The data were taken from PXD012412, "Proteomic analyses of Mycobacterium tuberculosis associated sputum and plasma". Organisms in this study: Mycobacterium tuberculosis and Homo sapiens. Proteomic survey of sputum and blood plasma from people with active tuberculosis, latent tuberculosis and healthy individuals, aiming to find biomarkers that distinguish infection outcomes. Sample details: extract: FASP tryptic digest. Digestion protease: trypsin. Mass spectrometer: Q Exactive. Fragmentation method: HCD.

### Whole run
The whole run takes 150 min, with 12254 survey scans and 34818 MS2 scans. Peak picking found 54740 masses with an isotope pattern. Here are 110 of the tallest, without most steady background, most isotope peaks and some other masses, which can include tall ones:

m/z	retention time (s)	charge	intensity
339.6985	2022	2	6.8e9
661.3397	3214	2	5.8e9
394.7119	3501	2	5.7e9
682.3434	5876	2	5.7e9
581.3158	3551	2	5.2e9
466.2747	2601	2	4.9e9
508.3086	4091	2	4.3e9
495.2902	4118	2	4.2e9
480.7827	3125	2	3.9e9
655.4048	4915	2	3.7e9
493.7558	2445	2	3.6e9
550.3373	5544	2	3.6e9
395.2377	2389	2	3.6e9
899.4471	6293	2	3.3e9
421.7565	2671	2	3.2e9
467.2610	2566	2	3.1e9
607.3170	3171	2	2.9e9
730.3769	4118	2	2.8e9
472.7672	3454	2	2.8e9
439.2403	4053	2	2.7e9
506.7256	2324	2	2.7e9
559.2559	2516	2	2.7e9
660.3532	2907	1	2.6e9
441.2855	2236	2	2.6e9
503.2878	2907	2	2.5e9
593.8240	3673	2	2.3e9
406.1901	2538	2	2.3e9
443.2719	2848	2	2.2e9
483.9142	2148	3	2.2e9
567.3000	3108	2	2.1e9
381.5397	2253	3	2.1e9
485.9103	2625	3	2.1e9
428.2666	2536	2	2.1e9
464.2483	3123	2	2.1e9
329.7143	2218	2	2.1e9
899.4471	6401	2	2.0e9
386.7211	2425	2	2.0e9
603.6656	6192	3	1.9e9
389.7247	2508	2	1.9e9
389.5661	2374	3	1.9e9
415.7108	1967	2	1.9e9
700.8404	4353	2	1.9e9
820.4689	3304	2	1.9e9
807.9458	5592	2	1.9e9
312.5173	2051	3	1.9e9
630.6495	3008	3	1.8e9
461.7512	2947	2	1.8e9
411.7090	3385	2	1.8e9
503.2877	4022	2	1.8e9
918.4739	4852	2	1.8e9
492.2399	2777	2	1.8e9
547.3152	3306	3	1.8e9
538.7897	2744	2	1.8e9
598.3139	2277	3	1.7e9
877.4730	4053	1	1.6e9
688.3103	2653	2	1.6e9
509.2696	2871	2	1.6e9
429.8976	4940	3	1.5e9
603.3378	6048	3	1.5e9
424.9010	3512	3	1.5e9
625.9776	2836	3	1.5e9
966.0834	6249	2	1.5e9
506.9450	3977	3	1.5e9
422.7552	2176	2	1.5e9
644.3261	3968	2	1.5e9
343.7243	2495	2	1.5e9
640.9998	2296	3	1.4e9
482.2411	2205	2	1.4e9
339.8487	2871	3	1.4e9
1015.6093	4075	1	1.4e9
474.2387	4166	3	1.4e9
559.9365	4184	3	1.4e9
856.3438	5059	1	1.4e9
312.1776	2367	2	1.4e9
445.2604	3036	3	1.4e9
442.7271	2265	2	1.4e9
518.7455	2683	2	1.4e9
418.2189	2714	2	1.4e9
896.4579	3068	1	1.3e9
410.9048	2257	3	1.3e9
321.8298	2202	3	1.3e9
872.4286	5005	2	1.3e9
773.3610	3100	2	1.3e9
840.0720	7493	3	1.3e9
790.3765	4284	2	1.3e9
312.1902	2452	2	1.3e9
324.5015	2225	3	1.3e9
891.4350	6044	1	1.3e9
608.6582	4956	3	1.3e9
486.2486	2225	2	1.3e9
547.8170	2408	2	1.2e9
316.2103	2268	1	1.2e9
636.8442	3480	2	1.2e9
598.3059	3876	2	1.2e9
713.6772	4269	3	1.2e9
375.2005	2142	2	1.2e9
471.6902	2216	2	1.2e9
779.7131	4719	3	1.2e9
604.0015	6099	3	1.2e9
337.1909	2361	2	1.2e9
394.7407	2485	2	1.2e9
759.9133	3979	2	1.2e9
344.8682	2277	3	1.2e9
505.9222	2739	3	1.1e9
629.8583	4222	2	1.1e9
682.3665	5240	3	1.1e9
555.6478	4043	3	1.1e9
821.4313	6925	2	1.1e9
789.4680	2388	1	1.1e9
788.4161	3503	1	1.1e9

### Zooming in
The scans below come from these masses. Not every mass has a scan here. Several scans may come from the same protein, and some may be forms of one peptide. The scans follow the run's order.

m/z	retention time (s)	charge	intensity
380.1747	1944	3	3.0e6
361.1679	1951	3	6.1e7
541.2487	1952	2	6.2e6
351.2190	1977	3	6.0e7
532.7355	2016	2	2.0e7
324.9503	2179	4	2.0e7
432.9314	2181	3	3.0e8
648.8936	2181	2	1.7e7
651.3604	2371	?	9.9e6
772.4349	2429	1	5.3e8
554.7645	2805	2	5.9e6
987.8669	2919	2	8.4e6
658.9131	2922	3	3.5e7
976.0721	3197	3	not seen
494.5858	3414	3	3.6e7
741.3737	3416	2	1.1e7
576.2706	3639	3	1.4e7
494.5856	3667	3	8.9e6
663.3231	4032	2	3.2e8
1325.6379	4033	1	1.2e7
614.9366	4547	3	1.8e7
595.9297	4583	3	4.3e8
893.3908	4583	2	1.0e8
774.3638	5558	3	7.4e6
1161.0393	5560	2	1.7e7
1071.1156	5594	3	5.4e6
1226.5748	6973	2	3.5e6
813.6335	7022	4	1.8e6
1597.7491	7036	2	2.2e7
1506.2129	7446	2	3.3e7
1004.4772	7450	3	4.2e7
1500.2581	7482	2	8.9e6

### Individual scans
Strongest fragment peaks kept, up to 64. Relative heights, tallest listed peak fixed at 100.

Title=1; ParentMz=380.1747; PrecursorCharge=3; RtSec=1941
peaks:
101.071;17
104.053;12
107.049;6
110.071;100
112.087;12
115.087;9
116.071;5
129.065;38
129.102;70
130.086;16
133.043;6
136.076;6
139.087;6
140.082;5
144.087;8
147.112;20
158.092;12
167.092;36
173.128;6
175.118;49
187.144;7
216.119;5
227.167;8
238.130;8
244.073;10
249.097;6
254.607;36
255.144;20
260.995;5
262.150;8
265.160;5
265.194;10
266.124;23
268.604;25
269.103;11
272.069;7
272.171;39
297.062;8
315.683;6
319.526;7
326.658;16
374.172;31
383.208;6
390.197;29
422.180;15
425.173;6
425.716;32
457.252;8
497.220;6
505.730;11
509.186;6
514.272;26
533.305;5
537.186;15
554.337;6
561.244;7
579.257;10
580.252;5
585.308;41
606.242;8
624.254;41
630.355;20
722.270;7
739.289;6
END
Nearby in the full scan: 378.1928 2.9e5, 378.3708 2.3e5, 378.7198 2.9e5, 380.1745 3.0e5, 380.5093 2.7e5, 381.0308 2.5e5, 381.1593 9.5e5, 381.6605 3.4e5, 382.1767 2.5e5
What each peak is:
101.071	a1
110.071	Imm-H
112.087	Imm-R-NH3
129.065	internal-AG
133.043	Imm-C(cam)
158.092	y1-NH3
175.118	y1
238.130	internal-AH[Carbamidomethyl]-CO
255.144	y2-NH3
266.124	internal-AH[Carbamidomethyl]
268.604	b4-H2O^2
272.069	b2-NH3
272.171	y2
374.172	precursor-H2O^3
390.197	y7^2
425.173	b8-H2O^2
425.716	y8^2
457.252	y4
497.220	y9-NH3^2
505.730	y9^2
514.272	y5
537.186	b4-NH3
585.308	y6
722.270	b7-NH3
739.289	b7
Matches: {"QC[Carbamidomethyl]AH[Carbamidomethyl]AGGQPR": "75%"}
Protein: Mucin-5B (MUC5B, Q9HC84), if the peptide is right

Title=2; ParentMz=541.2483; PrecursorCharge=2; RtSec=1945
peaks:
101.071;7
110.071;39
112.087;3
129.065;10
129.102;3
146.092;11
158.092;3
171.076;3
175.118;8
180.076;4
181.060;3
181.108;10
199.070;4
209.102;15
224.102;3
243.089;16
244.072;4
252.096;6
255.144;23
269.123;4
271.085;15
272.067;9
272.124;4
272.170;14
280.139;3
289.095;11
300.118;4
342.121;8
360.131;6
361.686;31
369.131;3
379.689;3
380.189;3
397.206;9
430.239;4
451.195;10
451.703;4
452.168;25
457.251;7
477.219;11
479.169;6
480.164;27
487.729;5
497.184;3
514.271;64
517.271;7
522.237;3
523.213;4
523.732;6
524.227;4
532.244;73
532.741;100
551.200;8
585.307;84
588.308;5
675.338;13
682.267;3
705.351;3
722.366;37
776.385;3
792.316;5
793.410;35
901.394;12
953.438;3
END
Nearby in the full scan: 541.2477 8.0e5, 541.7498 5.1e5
What each peak is:
101.071	a1
110.071	Imm-H
112.087	Imm-R-NH3
129.065	internal-AG
158.092	y1-NH3
175.118	y1
181.108	internal-AH-CO
209.102	internal-AH
255.144	y2-NH3
271.085	b2-H2O
272.067	b2-NH3
272.170	y2
280.139	internal-AHA
289.095	b2
342.121	b3-H2O
360.131	b3
361.686	y7^2
369.131	internal-C[Carbamidomethyl]AH
397.206	y8^2
457.251	y4
477.219	y9^2
480.164	b4-NH3
514.271	y5
532.244	precursor-H2O^2
532.741	precursor-NH3^2
551.200	b5-NH3
585.307	y6
682.267	b7
722.366	y7
792.316	b8-H2O
793.410	y8
953.438	y9
Matches: {"QC[Carbamidomethyl]AHAGGQPR": "99%"}
Protein: Mucin-5B (MUC5B, Q9HC84)

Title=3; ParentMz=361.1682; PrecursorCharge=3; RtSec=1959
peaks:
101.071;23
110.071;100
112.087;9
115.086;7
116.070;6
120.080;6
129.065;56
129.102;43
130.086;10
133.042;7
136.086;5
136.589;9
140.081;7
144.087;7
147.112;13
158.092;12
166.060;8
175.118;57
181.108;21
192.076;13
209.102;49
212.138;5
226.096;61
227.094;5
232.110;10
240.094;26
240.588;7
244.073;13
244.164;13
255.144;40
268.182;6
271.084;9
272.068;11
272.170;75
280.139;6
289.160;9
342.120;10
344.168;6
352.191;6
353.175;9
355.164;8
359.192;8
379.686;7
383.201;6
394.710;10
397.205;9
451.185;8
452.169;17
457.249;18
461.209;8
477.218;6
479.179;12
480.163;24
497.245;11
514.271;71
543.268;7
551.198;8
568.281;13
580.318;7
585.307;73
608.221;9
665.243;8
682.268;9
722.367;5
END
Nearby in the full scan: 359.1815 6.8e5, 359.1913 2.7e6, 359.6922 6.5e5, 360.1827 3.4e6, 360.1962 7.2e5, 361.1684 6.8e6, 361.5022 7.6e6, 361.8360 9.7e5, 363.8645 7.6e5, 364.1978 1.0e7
The same neutral mass as scan 2, in a different charge state and at about the same time. Recurring here: that scan's y1, y2, y4, y5, y6, y7, y8^2 and y9^2.
What each peak is:
101.071	a1
110.071	Imm-H
112.087	Imm-R-NH3
129.065	internal-AG
133.042	Imm-C(cam)
136.589	y2^2
158.092	y1-NH3
175.118	y1
181.108	internal-AH-CO
209.102	internal-AH
240.094	b4-H2O^2
240.588	b4-NH3^2
255.144	y2-NH3
271.084	b2-H2O
272.068	b2-NH3
272.170	y2
280.139	internal-AHA
342.120	b3-H2O
353.175	y7-NH3^2
355.164	precursor-H2O^3
383.201	y3-NH3
397.205	y8^2
457.249	y4
477.218	y9^2
479.179	b4-H2O
480.163	b4-NH3
497.245	y5-NH3
514.271	y5
551.198	b5-NH3
568.281	y6-NH3
585.307	y6
608.221	b6-NH3
665.243	b7-NH3
682.268	b7
722.367	y7
Matches: {"QC[Carbamidomethyl]AHAGGQPR": "99%"}
Protein: Mucin-5B (MUC5B, Q9HC84)

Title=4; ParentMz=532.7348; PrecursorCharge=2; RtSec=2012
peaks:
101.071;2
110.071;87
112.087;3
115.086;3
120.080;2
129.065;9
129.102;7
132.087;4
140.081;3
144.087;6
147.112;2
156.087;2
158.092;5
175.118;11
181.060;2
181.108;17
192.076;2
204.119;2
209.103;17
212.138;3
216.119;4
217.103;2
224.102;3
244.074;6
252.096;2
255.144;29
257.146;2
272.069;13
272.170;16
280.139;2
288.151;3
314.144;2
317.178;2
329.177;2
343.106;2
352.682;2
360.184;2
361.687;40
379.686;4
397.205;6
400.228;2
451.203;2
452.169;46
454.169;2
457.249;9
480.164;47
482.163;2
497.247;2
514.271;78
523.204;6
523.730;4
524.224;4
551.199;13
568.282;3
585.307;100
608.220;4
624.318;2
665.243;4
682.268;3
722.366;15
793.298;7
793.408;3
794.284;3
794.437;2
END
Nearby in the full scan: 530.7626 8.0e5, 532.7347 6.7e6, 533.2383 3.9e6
Relative to scan 2, the neutral mass is about 17.03 Da lighter. Shared peaks include that scan's y2, y4, y5, y6, y7, y7^2, y8 and y8^2. Shifted by that mass: that scan's b2 to 272.069, b3 to 343.106, b7 to 665.243.
What each peak is:
101.071	Imm-Q
110.071	Imm-H
112.087	Imm-R-NH3
129.065	internal-AG
158.092	y1-NH3
175.118	y1
181.108	internal-AH-CO
209.103	internal-AH
244.074	a2
255.144	y2-NH3
272.069	b2
272.170	y2
280.139	internal-AHA
314.144	internal-AGGQ
343.106	b3
361.687	y7^2
397.205	y8^2
400.228	y3
452.169	a4
457.249	y4
480.164	b4
497.247	y5-NH3
514.271	y5
523.204	a5
523.730	precursor-H2O^2
524.224	precursor-NH3^2
551.199	b5
568.282	y6-NH3
585.307	y6
608.220	b6
665.243	b7
722.366	y7
793.298	b8
793.408	y8
Matches: {"[Gln->pyro-Glu]-QC[Carbamidomethyl]AHAGGQPR": "99%"}
Protein: Mucin-5B (MUC5B, Q9HC84)

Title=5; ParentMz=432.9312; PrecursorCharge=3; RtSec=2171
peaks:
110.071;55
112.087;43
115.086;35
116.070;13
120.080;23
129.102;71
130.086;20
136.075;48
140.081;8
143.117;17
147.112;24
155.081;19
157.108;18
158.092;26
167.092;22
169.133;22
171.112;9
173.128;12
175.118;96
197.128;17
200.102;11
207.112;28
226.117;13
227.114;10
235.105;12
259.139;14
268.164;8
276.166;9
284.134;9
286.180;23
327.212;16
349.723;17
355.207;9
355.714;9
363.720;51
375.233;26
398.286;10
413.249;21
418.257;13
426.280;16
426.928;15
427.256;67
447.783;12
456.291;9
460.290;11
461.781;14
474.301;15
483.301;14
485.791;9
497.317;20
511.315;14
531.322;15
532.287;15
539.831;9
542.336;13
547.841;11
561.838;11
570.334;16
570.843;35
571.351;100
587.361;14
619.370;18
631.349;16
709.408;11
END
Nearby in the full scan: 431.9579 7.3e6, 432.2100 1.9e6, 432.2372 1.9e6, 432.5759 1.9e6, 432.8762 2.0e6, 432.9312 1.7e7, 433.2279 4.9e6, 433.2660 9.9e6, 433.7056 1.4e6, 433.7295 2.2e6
What each peak is:
112.087	Imm-R-NH3
143.117	internal-GL-CO
157.108	y1-H2O
158.092	y1-NH3
169.133	internal-PV-CO
171.112	internal-GL
175.118	y1
197.128	internal-PV
259.139	y2-NH3
276.166	y2
286.180	y5^2
327.212	b3
355.207	b7-NH3^2
355.714	y6-NH3^2
363.720	b7^2
375.233	y3
398.286	a4
426.280	b4
426.928	precursor-H2O^3
427.256	precursor-NH3^3
456.291	y4-H2O
461.781	b9^2
474.301	y4
483.301	b5
485.791	y9^2
511.315	b10^2
542.336	y10^2
561.838	b11^2
570.334	b6
570.843	y11^2
571.351	y5
709.408	b7-NH3
Matches: {"RGLVGSRPVVTR": "99%"}
Protein: Mucin-5B (MUC5B, Q9HC84)

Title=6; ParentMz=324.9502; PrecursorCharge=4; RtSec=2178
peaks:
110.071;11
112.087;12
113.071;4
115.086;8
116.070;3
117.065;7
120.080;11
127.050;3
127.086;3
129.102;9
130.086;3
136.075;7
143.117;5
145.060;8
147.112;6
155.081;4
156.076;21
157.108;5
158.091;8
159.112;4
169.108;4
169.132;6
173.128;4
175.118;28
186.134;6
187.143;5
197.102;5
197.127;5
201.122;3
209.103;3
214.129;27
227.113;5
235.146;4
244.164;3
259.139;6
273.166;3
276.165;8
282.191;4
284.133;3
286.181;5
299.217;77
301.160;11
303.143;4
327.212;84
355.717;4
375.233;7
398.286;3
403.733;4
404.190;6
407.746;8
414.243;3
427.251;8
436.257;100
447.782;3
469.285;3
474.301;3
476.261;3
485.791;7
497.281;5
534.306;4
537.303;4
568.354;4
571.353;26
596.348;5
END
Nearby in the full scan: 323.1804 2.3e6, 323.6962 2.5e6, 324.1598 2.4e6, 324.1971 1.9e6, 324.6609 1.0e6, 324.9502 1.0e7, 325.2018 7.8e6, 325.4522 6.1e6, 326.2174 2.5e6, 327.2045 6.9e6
The same neutral mass as scan 5, at another charge and at about the same time. Shared peaks include that scan's b3, y1, y2, y3, y4, y5, y5^2 and y9^2.
What each peak is:
112.087	Imm-R-NH3
117.065	internal-GS-CO
127.050	internal-GS-H2O
145.060	internal-GS
157.108	y1-H2O
158.091	y1-NH3
169.132	internal-PV-CO
173.128	internal-VT-CO
175.118	y1
186.134	a2
197.102	b2-NH3
197.127	internal-PV
201.122	internal-VT
214.129	b2
259.139	y2-NH3
276.165	y2
286.181	y5^2
299.217	a3
301.160	internal-GSR
327.212	b3
355.717	y6-NH3^2
375.233	y3
403.733	b8-NH3^2
407.746	y7^2
427.251	y8-H2O^2
436.257	y8^2
474.301	y4
485.791	y9^2
571.353	y5
Matches: {"RGLVGSRPVVTR": "99%"}
Protein: Mucin-5B (MUC5B, Q9HC84)

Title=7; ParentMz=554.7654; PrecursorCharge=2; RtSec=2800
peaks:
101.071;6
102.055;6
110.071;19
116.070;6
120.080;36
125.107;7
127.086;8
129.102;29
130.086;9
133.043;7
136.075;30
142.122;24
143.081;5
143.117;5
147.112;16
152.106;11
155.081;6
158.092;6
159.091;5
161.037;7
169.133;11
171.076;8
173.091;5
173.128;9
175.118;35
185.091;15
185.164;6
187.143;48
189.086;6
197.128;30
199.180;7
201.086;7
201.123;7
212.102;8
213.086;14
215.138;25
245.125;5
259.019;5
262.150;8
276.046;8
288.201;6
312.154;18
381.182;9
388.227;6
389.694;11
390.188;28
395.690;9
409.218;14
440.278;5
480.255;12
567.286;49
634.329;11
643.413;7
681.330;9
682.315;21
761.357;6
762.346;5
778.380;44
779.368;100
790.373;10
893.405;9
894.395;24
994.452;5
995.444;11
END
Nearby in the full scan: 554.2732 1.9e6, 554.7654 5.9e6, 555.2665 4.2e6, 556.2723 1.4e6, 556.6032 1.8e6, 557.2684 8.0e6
What each peak is:
120.080	Imm-F
158.092	y1-NH3
175.118	y1
185.091	internal-DP-CO
187.143	a2
197.128	b2-H2O
213.086	internal-DP
215.138	b2
245.125	y2-NH3
262.150	y2
312.154	b3-H2O
381.182	y7-H2O^2
390.188	y7^2
409.218	y3
480.255	y4
567.286	y5
682.315	y6
761.357	y7-H2O
762.346	y7-NH3
779.368	y7
894.395	y8
995.444	y9
Matches: {"LTDPN[Deamidated]SAFSR": "98%"}
Protein: Mucin-5B (MUC5B, Q9HC84)

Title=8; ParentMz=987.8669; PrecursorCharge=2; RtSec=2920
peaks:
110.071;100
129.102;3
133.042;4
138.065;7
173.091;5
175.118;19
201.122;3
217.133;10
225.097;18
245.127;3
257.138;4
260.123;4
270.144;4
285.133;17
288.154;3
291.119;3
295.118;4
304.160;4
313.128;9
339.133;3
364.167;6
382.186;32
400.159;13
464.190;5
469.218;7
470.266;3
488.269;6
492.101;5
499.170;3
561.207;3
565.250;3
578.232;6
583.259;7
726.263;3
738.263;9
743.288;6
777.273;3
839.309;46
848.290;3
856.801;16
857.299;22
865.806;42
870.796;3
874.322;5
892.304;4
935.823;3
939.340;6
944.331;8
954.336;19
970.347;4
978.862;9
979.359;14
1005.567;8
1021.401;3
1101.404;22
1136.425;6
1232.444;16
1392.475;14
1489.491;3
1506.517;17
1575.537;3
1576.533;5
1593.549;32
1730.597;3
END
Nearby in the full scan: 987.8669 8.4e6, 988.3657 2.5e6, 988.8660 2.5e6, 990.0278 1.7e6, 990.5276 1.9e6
What each peak is:
110.071	Imm-H
133.042	Imm-C(cam)
175.118	y1
217.133	a2
225.097	internal-HS
245.127	b2
257.138	internal-FH-CO
285.133	internal-FH
304.160	y2
382.186	b3
464.190	y3
469.218	b4
499.170	internal-HSNC[Carbamidomethyl]
561.207	y4-NH3
565.250	b5-H2O
578.232	y4
583.259	b5
726.263	b6-NH3
738.263	y5
743.288	b6
839.309	y6
856.801	y13-H2O^2
857.299	b7-NH3
865.806	y13^2
874.322	b7
892.304	b14-NH3^2
939.340	y14^2
954.336	y7
978.862	precursor-H2O^2
979.359	precursor-NH3^2
1021.401	b8
1101.404	y8
1136.425	b9
1232.444	y9
1392.475	y10
1489.491	y11-NH3
1506.517	y11
1575.537	y12-H2O
1576.533	y12-NH3
1593.549	y12
1730.597	y13
Matches: {"PFHSNC[Carbamidomethyl]MFDTC[Carbamidomethyl]NC[Carbamidomethyl]ER": "99%"}
Protein: Mucin-5B (MUC5B, Q9HC84)

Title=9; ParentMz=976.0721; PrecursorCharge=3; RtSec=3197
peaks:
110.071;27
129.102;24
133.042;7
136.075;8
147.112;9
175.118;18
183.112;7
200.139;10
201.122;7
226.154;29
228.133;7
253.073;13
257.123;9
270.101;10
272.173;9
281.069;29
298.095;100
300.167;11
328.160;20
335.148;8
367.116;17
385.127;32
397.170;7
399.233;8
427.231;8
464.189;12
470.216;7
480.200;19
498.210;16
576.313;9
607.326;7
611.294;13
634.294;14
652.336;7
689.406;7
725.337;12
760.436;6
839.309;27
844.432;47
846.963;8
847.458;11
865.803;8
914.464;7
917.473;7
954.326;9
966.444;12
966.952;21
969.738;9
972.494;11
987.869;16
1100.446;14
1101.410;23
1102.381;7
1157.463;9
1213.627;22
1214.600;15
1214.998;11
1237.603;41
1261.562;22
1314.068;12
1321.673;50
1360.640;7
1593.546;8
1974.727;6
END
What each peak is:
110.071	Imm-H
133.042	a1
175.118	y1
183.112	internal-SI-H2O
200.139	internal-IN-CO
201.122	internal-SI
226.154	internal-PK
228.133	internal-IN
270.101	a2
298.095	b2
367.116	b3-H2O
385.127	b3
464.189	y3
470.216	a4
480.200	b4-H2O
498.210	b4
611.294	b5
725.337	b6
839.309	y6
865.803	y13^2
969.738	precursor-NH3^3
987.869	y15^2
1100.446	y17^2
1101.410	y8
1157.463	y18^2
1314.068	y21^2
1593.546	y12
1974.727	y15
Matches: {"C[Carbamidomethyl]HSIINPKPFHSNC[Carbamidomethyl]MFDTC[Carbamidomethyl]NC[Carbamidomethyl]ER isolated at M+2": "99%"}
Protein: Mucin-5B (MUC5B, Q9HC84)

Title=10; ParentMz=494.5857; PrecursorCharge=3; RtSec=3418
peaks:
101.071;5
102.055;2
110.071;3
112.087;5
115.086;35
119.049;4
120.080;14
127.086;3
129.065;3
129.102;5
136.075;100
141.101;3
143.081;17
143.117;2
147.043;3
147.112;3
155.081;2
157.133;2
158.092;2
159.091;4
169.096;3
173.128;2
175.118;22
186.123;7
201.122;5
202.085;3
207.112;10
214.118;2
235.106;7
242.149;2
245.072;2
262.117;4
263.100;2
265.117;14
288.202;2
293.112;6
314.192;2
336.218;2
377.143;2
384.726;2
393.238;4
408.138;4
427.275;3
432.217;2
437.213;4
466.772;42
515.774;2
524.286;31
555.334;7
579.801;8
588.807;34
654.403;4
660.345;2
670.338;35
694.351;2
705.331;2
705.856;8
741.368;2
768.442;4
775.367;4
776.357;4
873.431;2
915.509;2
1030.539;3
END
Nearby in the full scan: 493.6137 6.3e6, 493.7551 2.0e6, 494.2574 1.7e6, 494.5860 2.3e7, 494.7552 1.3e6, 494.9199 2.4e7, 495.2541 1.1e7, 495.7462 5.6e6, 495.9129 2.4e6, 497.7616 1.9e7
What each peak is:
101.071	Imm-Q
102.055	Imm-E
112.087	Imm-R-NH3
115.086	a2
120.080	Imm-F
136.075	Imm-Y
143.081	b2
158.092	y1-NH3
175.118	y1
186.123	internal-NV-CO
207.112	internal-AY-CO
214.118	internal-NV
235.106	internal-AY
242.149	internal-QL
262.117	internal-FN
263.100	internal-DF
265.117	internal-YE-CO
293.112	internal-YE
314.192	y2-NH3
336.218	y5^2
377.143	internal-DFN
384.726	y6-NH3^2
393.238	y6^2
408.138	internal-YED
427.275	y3-NH3
466.772	y7^2
515.774	y8-NH3^2
524.286	y8^2
555.334	y4-NH3
579.801	y9-H2O^2
588.807	y9^2
654.403	y5-NH3
670.338	y10^2
705.856	y11^2
768.442	y6-NH3
915.509	y7-NH3
1030.539	y8-NH3
Matches: {"AAYEDFNVQLRR": "99%"}
Protein: Mucin-5B (MUC5B, Q9HC84)

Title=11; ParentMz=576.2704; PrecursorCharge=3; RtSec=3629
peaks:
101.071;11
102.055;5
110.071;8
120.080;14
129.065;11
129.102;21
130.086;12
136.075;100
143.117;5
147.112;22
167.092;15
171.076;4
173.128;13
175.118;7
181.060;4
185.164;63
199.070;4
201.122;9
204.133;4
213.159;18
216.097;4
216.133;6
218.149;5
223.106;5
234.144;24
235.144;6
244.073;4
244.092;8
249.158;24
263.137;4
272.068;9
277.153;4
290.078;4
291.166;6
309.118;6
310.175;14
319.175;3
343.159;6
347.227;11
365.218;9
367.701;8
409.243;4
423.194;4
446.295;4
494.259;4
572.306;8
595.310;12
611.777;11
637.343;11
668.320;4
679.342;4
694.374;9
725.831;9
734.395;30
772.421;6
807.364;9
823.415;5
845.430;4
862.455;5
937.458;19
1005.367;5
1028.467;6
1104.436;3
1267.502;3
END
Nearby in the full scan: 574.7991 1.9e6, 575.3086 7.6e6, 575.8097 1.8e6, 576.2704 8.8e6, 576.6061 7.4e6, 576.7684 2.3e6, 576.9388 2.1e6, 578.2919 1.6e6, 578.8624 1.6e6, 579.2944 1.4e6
What each peak is:
110.071	Imm-H
129.102	y1-H2O
130.086	y1-NH3
136.075	Imm-Y
147.112	y1
216.133	y2-H2O
234.144	y2
249.158	a2
277.153	b2
347.227	y3
423.194	internal-DLH[Carbamidomethyl]
446.295	y4
611.777	y10^2
668.320	y11^2
725.831	y12^2
807.364	y13^2
1028.467	y9
Matches: {"LYDLH[Carbamidomethyl]GDC[Carbamidomethyl]SYVLSK": "70%"}
Protein: Mucin-5B (MUC5B, Q9HC84), if the peptide is right

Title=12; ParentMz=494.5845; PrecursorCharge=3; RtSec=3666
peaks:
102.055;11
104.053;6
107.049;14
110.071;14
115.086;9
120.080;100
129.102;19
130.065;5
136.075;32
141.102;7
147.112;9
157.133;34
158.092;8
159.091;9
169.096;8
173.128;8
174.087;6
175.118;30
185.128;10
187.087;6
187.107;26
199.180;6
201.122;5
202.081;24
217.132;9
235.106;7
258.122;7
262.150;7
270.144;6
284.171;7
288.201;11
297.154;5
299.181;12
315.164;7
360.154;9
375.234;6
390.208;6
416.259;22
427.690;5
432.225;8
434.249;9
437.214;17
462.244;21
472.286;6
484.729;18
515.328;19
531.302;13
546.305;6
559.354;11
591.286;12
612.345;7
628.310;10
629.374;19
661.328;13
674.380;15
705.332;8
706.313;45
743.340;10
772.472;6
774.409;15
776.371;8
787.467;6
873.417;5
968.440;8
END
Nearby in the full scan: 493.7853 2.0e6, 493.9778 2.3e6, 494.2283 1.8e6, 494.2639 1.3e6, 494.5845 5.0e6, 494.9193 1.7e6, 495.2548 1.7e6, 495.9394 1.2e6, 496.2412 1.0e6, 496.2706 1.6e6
What each peak is:
102.055	Imm-E
120.080	Imm-F
136.075	Imm-Y
158.092	y1-NH3
175.118	y1
288.201	y2
299.181	b3
416.259	y3
434.249	a4
462.244	b4
515.328	y4
591.286	b5
612.345	y5-NH3
629.374	y5
706.313	b6
Matches: {"RAAYEDFNVQLR": "99%"}
Protein: Mucin-5B (MUC5B, Q9HC84)

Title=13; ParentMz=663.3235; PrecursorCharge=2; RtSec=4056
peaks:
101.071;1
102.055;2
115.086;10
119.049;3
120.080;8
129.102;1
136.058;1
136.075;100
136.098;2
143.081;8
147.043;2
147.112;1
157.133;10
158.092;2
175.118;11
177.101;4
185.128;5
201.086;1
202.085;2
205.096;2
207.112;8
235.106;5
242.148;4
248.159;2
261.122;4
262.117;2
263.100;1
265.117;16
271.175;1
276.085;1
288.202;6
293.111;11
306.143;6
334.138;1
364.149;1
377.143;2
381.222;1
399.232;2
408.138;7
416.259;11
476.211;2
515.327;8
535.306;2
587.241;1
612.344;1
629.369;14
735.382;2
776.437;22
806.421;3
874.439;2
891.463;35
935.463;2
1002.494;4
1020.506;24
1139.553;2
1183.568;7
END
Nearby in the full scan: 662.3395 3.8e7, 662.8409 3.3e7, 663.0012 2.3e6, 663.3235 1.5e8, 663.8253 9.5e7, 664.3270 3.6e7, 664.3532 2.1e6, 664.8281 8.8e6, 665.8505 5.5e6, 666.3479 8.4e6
Compared with scan 12, this peptide measures about 156.10 Da lighter. The peaks in common include scan 12's y1, y2, y3, y4 and y5. Shifted by that mass: that scan's b3 to 143.081 (b2 here), b4 to 306.143 (b3 here).
What each peak is:
101.071	Imm-Q
102.055	Imm-E
115.086	a2
120.080	Imm-F
136.075	Imm-Y
143.081	b2
158.092	y1-NH3
175.118	y1
207.112	internal-AY-CO
235.106	internal-AY
242.148	internal-QL
262.117	internal-FN
263.100	internal-DF
265.117	internal-YE-CO
271.175	y2-NH3
288.202	y2
293.111	internal-YE
306.143	b3
364.149	internal-AYE
377.143	internal-DFN
399.232	y3-NH3
408.138	internal-YED
416.259	y3
476.211	internal-DFNV
515.327	y4
612.344	y5-NH3
629.369	y5
776.437	y6
874.439	y7-NH3
891.463	y7
1002.494	y8-H2O
1020.506	y8
1183.568	y9
Matches: {"AAYEDFNVQLR": "99%"}
Protein: Mucin-5B (MUC5B, Q9HC84)

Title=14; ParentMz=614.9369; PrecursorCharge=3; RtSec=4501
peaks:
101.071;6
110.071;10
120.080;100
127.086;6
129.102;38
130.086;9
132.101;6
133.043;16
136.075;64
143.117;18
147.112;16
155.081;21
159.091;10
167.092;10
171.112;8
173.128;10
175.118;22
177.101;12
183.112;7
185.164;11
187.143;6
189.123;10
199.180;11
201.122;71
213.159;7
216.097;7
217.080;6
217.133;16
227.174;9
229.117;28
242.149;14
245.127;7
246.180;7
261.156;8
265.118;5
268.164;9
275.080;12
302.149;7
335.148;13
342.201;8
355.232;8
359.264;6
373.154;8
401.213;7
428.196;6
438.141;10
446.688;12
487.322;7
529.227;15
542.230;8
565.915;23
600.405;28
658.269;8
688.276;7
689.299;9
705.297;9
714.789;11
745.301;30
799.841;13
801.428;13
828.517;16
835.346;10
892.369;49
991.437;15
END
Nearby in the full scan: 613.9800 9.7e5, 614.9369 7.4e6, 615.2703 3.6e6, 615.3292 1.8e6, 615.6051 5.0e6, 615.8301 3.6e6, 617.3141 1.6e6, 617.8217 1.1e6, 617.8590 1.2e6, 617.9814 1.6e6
What each peak is:
110.071	Imm-H
120.080	Imm-F
127.086	internal-PG-CO
133.043	Imm-C(cam)
136.075	Imm-Y
143.117	internal-GL-CO
155.081	internal-PG
171.112	internal-GL
175.118	y1
217.080	internal-SE
217.133	a2
245.127	b2
265.118	y3^2
268.164	internal-PGL
275.080	internal-C[Carbamidomethyl]N
302.149	b3
335.148	y2
373.154	y5^2
428.196	internal-PGLC[Carbamidomethyl]
438.141	internal-C[Carbamidomethyl]NY
446.688	y6^2
529.227	y3
565.915	y13^3
658.269	y4
689.299	b6
705.297	internal-PGLC[Carbamidomethyl]NY
714.789	y10^2
745.301	y5
799.841	y12^2
835.346	b7-NH3
892.369	y6
991.437	y7
Matches: {"FPGLC[Carbamidomethyl]NYVFSEH[Carbamidomethyl]C[Carbamidomethyl]R": "90%"}
Protein: Mucin-5B (MUC5B, Q9HC84)

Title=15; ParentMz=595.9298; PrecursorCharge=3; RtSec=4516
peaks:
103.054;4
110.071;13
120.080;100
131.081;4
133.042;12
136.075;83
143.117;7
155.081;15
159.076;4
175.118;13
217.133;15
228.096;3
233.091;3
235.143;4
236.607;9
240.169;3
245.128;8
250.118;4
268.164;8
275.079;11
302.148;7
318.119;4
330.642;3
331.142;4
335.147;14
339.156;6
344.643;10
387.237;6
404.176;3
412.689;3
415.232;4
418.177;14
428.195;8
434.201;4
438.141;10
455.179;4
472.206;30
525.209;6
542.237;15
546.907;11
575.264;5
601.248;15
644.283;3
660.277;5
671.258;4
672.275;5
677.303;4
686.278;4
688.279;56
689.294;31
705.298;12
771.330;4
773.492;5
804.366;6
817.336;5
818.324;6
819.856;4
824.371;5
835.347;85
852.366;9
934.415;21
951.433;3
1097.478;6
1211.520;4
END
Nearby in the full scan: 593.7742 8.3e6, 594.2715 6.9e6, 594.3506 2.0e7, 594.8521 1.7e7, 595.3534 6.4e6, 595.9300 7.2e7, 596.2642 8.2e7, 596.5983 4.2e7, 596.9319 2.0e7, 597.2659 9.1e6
Against scan 14, this peptide measures about 57.02 Da lighter. Shared peaks include that scan's b2, b3, y1 and y2. Moved by the same mass, divided by the ion's charge: scan 14's y3 to 472.206, y3^2 to 236.607, y4 to 601.248, y5 to 688.279, y5^2 to 344.643.
What each peak is:
110.071	Imm-H
120.080	Imm-F
133.042	Imm-C(cam)
136.075	Imm-Y
155.081	internal-PG
175.118	y1
217.133	a2
228.096	y3-NH3^2
236.607	y3^2
245.128	b2
268.164	internal-PGL
275.079	internal-C[Carbamidomethyl]N
302.148	b3
318.119	y2-NH3
331.142	internal-GLC[Carbamidomethyl]
335.147	y2
344.643	y5^2
387.237	a4
415.232	b4
418.177	y6^2
428.195	internal-PGLC[Carbamidomethyl]
438.141	internal-C[Carbamidomethyl]NY
455.179	y3-NH3
472.206	y3
542.237	internal-PGLC[Carbamidomethyl]N
546.907	y13^3
575.264	b5
601.248	y4
671.258	y5-NH3
672.275	b6-NH3
686.278	y10^2
688.279	y5
705.298	internal-PGLC[Carbamidomethyl]NY
771.330	y12^2
817.336	y6-H2O
818.324	y6-NH3
819.856	y13^2
824.371	a7
835.347	y6
852.366	b7
934.415	y7
951.433	b8
1097.478	y8
1211.520	y9
Matches: {"FPGLC[Carbamidomethyl]NYVFSEHC[Carbamidomethyl]R": "99%"}
Protein: Mucin-5B (MUC5B, Q9HC84)

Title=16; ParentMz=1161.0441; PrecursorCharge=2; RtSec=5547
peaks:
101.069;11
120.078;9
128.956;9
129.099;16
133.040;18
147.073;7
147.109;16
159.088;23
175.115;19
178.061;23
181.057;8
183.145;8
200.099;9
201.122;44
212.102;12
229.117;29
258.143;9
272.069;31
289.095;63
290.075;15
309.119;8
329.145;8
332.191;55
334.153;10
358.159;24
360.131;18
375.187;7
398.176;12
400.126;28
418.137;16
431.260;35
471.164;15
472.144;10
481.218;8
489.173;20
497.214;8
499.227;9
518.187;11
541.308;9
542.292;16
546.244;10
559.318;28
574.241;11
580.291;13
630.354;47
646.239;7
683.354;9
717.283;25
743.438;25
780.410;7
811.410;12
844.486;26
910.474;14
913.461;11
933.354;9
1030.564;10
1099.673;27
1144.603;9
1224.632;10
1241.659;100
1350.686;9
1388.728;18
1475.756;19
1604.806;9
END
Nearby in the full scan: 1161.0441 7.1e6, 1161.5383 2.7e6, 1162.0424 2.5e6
What each peak is:
120.078	Imm-F
201.122	a2
212.102	internal-PN
229.117	b2
258.143	y2-NH3
289.095	internal-C[Carbamidomethyl]Q
329.145	internal-QAE
332.191	y3
358.159	b3
360.131	internal-C[Carbamidomethyl]QA
400.126	internal-EC[Carbamidomethyl]Q-H2O
418.137	internal-EC[Carbamidomethyl]Q
431.260	y4
489.173	internal-EC[Carbamidomethyl]QA
499.227	internal-PNWT
518.187	b4
542.292	y5-NH3
559.318	y5
630.354	y6
717.283	b6
743.438	y7
844.486	y8
933.354	b8
1030.564	y9
1144.603	y10
1224.632	y11-NH3
1241.659	y11
1388.728	y12
1475.756	y13
1604.806	y14
Matches: {"DIEC[Carbamidomethyl]QAESFPNWTLAQVGQK": "99%"}
Protein: Mucin-5B (MUC5B, Q9HC84)

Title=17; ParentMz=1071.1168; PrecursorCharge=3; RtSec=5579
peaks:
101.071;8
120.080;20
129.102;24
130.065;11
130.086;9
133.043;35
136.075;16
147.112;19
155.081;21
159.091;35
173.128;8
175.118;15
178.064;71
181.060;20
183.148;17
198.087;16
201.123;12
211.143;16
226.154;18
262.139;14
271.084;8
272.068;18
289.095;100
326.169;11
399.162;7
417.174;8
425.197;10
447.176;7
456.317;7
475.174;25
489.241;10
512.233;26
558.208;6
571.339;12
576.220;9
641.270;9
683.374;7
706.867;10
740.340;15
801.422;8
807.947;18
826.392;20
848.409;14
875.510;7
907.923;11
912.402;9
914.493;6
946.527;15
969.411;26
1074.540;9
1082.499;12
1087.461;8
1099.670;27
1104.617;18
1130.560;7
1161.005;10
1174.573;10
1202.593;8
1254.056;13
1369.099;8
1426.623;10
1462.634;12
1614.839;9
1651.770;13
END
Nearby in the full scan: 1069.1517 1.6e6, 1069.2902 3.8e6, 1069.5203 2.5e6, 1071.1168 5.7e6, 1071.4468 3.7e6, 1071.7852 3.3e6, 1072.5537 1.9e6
What each peak is:
101.071	Imm-Q
120.080	Imm-F
129.102	y1-H2O
130.086	y1-NH3
133.043	a1
136.075	Imm-Y
147.112	y1
159.091	Imm-W
226.154	internal-PK
262.139	y2
271.084	b2-H2O
272.068	b2-NH3
289.095	b2
399.162	internal-WTE-H2O
417.174	internal-WTE
425.197	y3
447.176	a3
475.174	b3
512.233	y4
558.208	b4-H2O
576.220	b4
641.270	y5
683.374	internal-PKSEQL
740.340	y6
826.392	y15^2
907.923	y16^2
912.402	y8
969.411	y9
1082.499	y10
1087.461	y19^2
1161.005	y20^2
1254.056	y21^2
1369.099	y23^2
1426.623	y13
1651.770	y15
Matches: {"C[Carbamidomethyl]QWTEWFDEDYPKSEQLGGDVESYDK": "99%"}
Protein: Mucin-5B (MUC5B, Q9HC84)

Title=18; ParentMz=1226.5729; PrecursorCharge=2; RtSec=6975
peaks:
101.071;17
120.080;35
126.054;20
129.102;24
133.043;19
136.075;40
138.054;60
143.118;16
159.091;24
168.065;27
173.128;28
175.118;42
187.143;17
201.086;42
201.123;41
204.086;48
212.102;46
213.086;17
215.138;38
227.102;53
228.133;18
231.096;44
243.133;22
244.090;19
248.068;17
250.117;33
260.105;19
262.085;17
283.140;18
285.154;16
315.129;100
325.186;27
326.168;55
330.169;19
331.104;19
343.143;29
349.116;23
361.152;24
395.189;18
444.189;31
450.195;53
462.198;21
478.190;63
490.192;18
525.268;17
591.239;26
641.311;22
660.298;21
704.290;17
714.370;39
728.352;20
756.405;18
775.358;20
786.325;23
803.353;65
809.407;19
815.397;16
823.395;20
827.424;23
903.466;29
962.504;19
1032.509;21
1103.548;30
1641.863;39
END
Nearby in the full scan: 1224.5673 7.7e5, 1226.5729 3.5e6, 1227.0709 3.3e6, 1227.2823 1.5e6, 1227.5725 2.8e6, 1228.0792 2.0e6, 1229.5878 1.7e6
What each peak is:
101.071	Imm-Q
133.043	Imm-C(cam)
136.075	Imm-Y
201.086	b2
231.096	y2-H2O
285.154	internal-QVG
315.129	b3
326.168	internal-PEV
331.104	internal-TC[Carbamidomethyl]S-H2O
343.143	internal-C[Carbamidomethyl]SL-H2O
349.116	internal-TC[Carbamidomethyl]S
361.152	internal-C[Carbamidomethyl]SL
450.195	a4
462.198	internal-LTC[Carbamidomethyl]S
478.190	b4
490.192	internal-C[Carbamidomethyl]SLE
591.239	y5-H2O
641.311	internal-PEVSID
704.290	b6
775.358	a7
786.325	b7-NH3
803.353	b7
1032.509	y9-H2O
Matches: {"AENYPEVSIDQVGQVLTC[Carbamidomethyl]SLET": "85%"}
Protein: Mucin-5B (MUC5B, Q9HC84)

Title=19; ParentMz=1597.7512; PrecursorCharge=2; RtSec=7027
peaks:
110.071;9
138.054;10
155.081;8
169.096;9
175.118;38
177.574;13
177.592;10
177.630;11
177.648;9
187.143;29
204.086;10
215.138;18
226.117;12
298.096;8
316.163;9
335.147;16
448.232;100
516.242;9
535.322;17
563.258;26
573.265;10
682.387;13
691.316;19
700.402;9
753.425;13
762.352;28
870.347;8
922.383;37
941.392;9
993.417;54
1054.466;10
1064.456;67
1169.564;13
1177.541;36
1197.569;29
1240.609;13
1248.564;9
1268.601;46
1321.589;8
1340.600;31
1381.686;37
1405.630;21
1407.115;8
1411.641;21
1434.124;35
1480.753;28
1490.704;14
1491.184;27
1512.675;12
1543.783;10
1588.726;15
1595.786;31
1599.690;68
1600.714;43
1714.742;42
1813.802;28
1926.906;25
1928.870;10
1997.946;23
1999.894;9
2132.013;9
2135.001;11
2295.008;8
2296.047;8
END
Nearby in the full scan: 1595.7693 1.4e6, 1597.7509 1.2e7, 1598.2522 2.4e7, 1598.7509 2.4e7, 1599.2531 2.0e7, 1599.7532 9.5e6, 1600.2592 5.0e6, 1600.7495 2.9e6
What each peak is:
110.071	Imm-H
155.081	internal-GP
169.096	internal-PA
175.118	y1
187.143	a2
215.138	b2
226.117	internal-GPA
298.096	internal-C[Carbamidomethyl]H
316.163	internal-PAF
335.147	y2
448.232	y3
516.242	internal-PAFAE
535.322	b6-H2O
563.258	y4
682.387	b7-H2O
691.316	y5
700.402	b7
753.425	b8-H2O
762.352	y6
922.383	y7
993.417	y8
1064.456	y9
1169.564	a11
1177.541	y10
1197.569	b11
1240.609	a12
1268.601	b12
1321.589	y23^2
1340.600	y11
1381.686	b13
1405.630	y25^2
1411.641	y12
1480.753	b14
1512.675	y13
1595.786	b15
1714.742	y15
1813.802	y16
1926.906	y17
1997.946	y18
2135.001	y19
2295.008	y20
Matches: {"TLLGPAFAEC[Carbamidomethyl]HALVDSTAYLAAC[Carbamidomethyl]AQDLC[Carbamidomethyl]R": "99%"}
Protein: Mucin-5B (MUC5B, Q9HC84)

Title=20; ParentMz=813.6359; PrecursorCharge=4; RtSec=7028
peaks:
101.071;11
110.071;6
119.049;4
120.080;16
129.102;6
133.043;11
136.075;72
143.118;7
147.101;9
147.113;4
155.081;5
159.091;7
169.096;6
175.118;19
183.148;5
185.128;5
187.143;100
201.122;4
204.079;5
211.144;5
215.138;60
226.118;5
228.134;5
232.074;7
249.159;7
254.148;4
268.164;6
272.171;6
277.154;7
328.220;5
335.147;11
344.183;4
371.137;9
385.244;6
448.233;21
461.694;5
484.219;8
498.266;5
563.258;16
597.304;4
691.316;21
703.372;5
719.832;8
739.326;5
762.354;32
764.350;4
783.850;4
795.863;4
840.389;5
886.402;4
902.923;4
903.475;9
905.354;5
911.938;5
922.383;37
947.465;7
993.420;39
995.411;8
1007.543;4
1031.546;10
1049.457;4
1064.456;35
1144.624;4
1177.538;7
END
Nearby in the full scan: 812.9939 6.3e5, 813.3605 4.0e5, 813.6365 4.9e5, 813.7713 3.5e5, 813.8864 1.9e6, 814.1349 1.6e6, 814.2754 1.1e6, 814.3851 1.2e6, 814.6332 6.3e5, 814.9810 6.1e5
Relative to scan 19, the neutral mass is about 57.03 Da heavier. Recurring here: scan 19's y3, y4, y5, y6, y7, y8, y9 and y10.
What each peak is:
101.071	Imm-Q
110.071	Imm-H
120.080	Imm-F
133.043	Imm-C(cam)
136.075	Imm-Y
155.081	internal-GP
169.096	internal-PA
175.118	y1
185.128	internal-AL
187.143	a2
204.079	internal-AC[Carbamidomethyl]-CO
215.138	b2
226.118	internal-GPA
232.074	internal-AC[Carbamidomethyl]
249.159	internal-YL-CO
268.164	internal-LGP
277.154	internal-YL
328.220	b3
335.147	y2
385.244	b4
448.233	y3
461.694	y7^2
563.258	y4
691.316	y5
762.354	y6
905.354	y7-NH3
911.938	b17-H2O^2
922.383	y7
947.465	b18-H2O^2
993.420	y8
1064.456	y9
1177.538	y10
Matches: {"TLLGPAFAEC[Carbamidomethyl]H[Carbamidomethyl]ALVDSTAYLAAC[Carbamidomethyl]AQDLC[Carbamidomethyl]R": "55%", "TLLGPAFAE[Carbamidomethyl]C[Carbamidomethyl]HALVDSTAYLAAC[Carbamidomethyl]AQDLC[Carbamidomethyl]R": "10%", "TLLGPAFAEC[Carbamidomethyl]HALVD[Carbamidomethyl]STAYLAAC[Carbamidomethyl]AQDLC[Carbamidomethyl]R": "5%"}
The peaks do not settle the modification site.
Protein: Mucin-5B (MUC5B, Q9HC84), if the peptide is right

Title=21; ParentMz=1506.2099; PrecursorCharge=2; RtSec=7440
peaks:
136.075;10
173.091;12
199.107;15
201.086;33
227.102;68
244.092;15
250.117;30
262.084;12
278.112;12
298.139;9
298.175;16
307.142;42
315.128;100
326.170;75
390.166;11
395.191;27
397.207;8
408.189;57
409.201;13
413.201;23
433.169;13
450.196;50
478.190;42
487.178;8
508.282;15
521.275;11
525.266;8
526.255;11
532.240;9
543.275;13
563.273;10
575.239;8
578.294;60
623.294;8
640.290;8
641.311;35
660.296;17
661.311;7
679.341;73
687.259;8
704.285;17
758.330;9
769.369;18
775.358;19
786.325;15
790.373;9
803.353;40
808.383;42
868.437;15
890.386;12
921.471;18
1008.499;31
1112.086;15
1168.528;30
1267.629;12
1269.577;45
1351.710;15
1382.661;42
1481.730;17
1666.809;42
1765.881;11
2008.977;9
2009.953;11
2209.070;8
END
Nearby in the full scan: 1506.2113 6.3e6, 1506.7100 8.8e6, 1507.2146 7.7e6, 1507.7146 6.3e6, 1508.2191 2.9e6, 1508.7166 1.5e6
Compared with scan 18, this peptide measures about 559.27 Da heavier. Recurring here: scan 18's b2, b3, b4, b6 and b7.
What each peak is:
136.075	Imm-Y
173.091	a2
199.107	internal-PE-CO
201.086	b2
227.102	internal-PE
244.092	internal-EN
250.117	internal-NY-CO
262.084	internal-TC[Carbamidomethyl]
278.112	internal-NY
307.142	y2
315.128	b3
326.170	internal-PEV
390.166	internal-YPE
408.189	y3
413.201	internal-PEVS
450.196	a4
478.190	b4
521.275	y4
575.239	b5
578.294	y5
641.311	internal-PEVSID
679.341	y6
687.259	b6-NH3
704.285	b6
775.358	a7
786.325	b7-NH3
790.373	y7-H2O
803.353	b7
808.383	y7
890.386	b8
921.471	y8
1008.499	y9
1168.528	y10
1267.629	y23^2
1269.577	y11
1382.661	y12
1481.730	y13
1666.809	y15
1765.881	y16
2008.977	y18
2209.070	y20
Matches: {"AENYPEVSIDQVGQVLTC[Carbamidomethyl]SLETGLTC[Carbamidomethyl]K": "99%"}
Protein: Mucin-5B (MUC5B, Q9HC84)

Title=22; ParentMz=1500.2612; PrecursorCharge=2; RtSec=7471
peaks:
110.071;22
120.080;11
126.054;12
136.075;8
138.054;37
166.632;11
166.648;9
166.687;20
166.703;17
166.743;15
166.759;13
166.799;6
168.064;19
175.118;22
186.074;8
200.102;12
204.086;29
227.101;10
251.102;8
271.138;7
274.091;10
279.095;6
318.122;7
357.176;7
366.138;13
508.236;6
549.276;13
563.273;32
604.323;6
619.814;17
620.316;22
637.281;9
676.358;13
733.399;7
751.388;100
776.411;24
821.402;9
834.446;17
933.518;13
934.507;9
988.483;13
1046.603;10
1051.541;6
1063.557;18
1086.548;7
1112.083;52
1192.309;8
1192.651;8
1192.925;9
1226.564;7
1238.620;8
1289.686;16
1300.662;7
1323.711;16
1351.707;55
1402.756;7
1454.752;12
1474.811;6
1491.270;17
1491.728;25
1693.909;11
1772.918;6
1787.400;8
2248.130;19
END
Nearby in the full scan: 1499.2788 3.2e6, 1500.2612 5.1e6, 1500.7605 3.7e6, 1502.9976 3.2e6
What each peak is:
120.080	Imm-F
175.118	y1
200.102	b2
271.138	b3
318.122	y2-NH3
604.323	y5
751.388	y6
1226.564	y10
1300.662	y23^2
2248.130	b21
Matches: {"AQAQPGVPLRELGQVVEC[Carbamidomethyl]SLDFGLVC[Carbamidomethyl]R isolated at M+1": "90%"}
Protein: Mucin-5B (MUC5B, Q9HC84)

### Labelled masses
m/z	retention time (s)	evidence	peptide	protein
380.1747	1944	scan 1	QC[Carbamidomethyl]AH[Carbamidomethyl]AGGQPR (uncertain)	MUC5B, if the peptide is right
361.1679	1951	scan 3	QC[Carbamidomethyl]AHAGGQPR	MUC5B
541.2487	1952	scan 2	QC[Carbamidomethyl]AHAGGQPR	MUC5B
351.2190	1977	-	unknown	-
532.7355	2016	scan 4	[Gln->pyro-Glu]-QC[Carbamidomethyl]AHAGGQPR	MUC5B
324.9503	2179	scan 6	RGLVGSRPVVTR	MUC5B
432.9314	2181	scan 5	RGLVGSRPVVTR	MUC5B
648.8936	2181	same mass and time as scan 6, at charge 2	RGLVGSRPVVTR	MUC5B
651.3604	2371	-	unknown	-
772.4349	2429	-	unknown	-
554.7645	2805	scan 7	LTDPN[Deamidated]SAFSR	MUC5B
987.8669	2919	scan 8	PFHSNC[Carbamidomethyl]MFDTC[Carbamidomethyl]NC[Carbamidomethyl]ER	MUC5B
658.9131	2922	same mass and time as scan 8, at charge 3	PFHSNC[Carbamidomethyl]MFDTC[Carbamidomethyl]NC[Carbamidomethyl]ER	MUC5B
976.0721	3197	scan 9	C[Carbamidomethyl]HSIINPKPFHSNC[Carbamidomethyl]MFDTC[Carbamidomethyl]NC[Carbamidomethyl]ER isolated at M+2	MUC5B
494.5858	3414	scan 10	AAYEDFNVQLRR	MUC5B
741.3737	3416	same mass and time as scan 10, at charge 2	AAYEDFNVQLRR	MUC5B
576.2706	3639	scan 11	LYDLH[Carbamidomethyl]GDC[Carbamidomethyl]SYVLSK (uncertain)	MUC5B, if the peptide is right
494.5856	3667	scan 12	RAAYEDFNVQLR	MUC5B
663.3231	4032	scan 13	AAYEDFNVQLR	MUC5B
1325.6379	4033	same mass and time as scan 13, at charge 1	AAYEDFNVQLR	MUC5B
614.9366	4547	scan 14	FPGLC[Carbamidomethyl]NYVFSEH[Carbamidomethyl]C[Carbamidomethyl]R	MUC5B
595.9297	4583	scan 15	FPGLC[Carbamidomethyl]NYVFSEHC[Carbamidomethyl]R	MUC5B
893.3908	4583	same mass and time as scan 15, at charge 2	FPGLC[Carbamidomethyl]NYVFSEHC[Carbamidomethyl]R	MUC5B
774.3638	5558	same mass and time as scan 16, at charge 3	DIEC[Carbamidomethyl]QAESFPNWTLAQVGQK	MUC5B
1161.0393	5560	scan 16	DIEC[Carbamidomethyl]QAESFPNWTLAQVGQK	MUC5B
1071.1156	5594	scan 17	C[Carbamidomethyl]QWTEWFDEDYPKSEQLGGDVESYDK	MUC5B
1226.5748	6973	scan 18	AENYPEVSIDQVGQVLTC[Carbamidomethyl]SLET	MUC5B
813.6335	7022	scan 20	TLLGPAFAEC[Carbamidomethyl]H[Carbamidomethyl]ALVDSTAYLAAC[Carbamidomethyl]AQDLC[Carbamidomethyl]R (uncertain)	MUC5B, if the peptide is right
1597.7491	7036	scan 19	TLLGPAFAEC[Carbamidomethyl]HALVDSTAYLAAC[Carbamidomethyl]AQDLC[Carbamidomethyl]R	MUC5B
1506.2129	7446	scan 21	AENYPEVSIDQVGQVLTC[Carbamidomethyl]SLETGLTC[Carbamidomethyl]K	MUC5B
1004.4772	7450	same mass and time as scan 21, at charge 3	AENYPEVSIDQVGQVLTC[Carbamidomethyl]SLETGLTC[Carbamidomethyl]K	MUC5B
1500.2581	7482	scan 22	AQAQPGVPLRELGQVVEC[Carbamidomethyl]SLDFGLVC[Carbamidomethyl]R isolated at M+1	MUC5B

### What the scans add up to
- Scans 2, 3, 4, 5, 6, 7, 8, 9, 10, 12, 13, 14, 15, 16, 17, 18, 19, 21 and 22: 15 peptides of Mucin-5B (MUC5B, Q9HC84). These scans cover residues 95-131, 265-293, 308-317, 625-657, 1507-1532, 1546-1565, 1832-1858 and 2362-2388 of its 5762 residues. Scans 1, 11 and 20 may belong here too.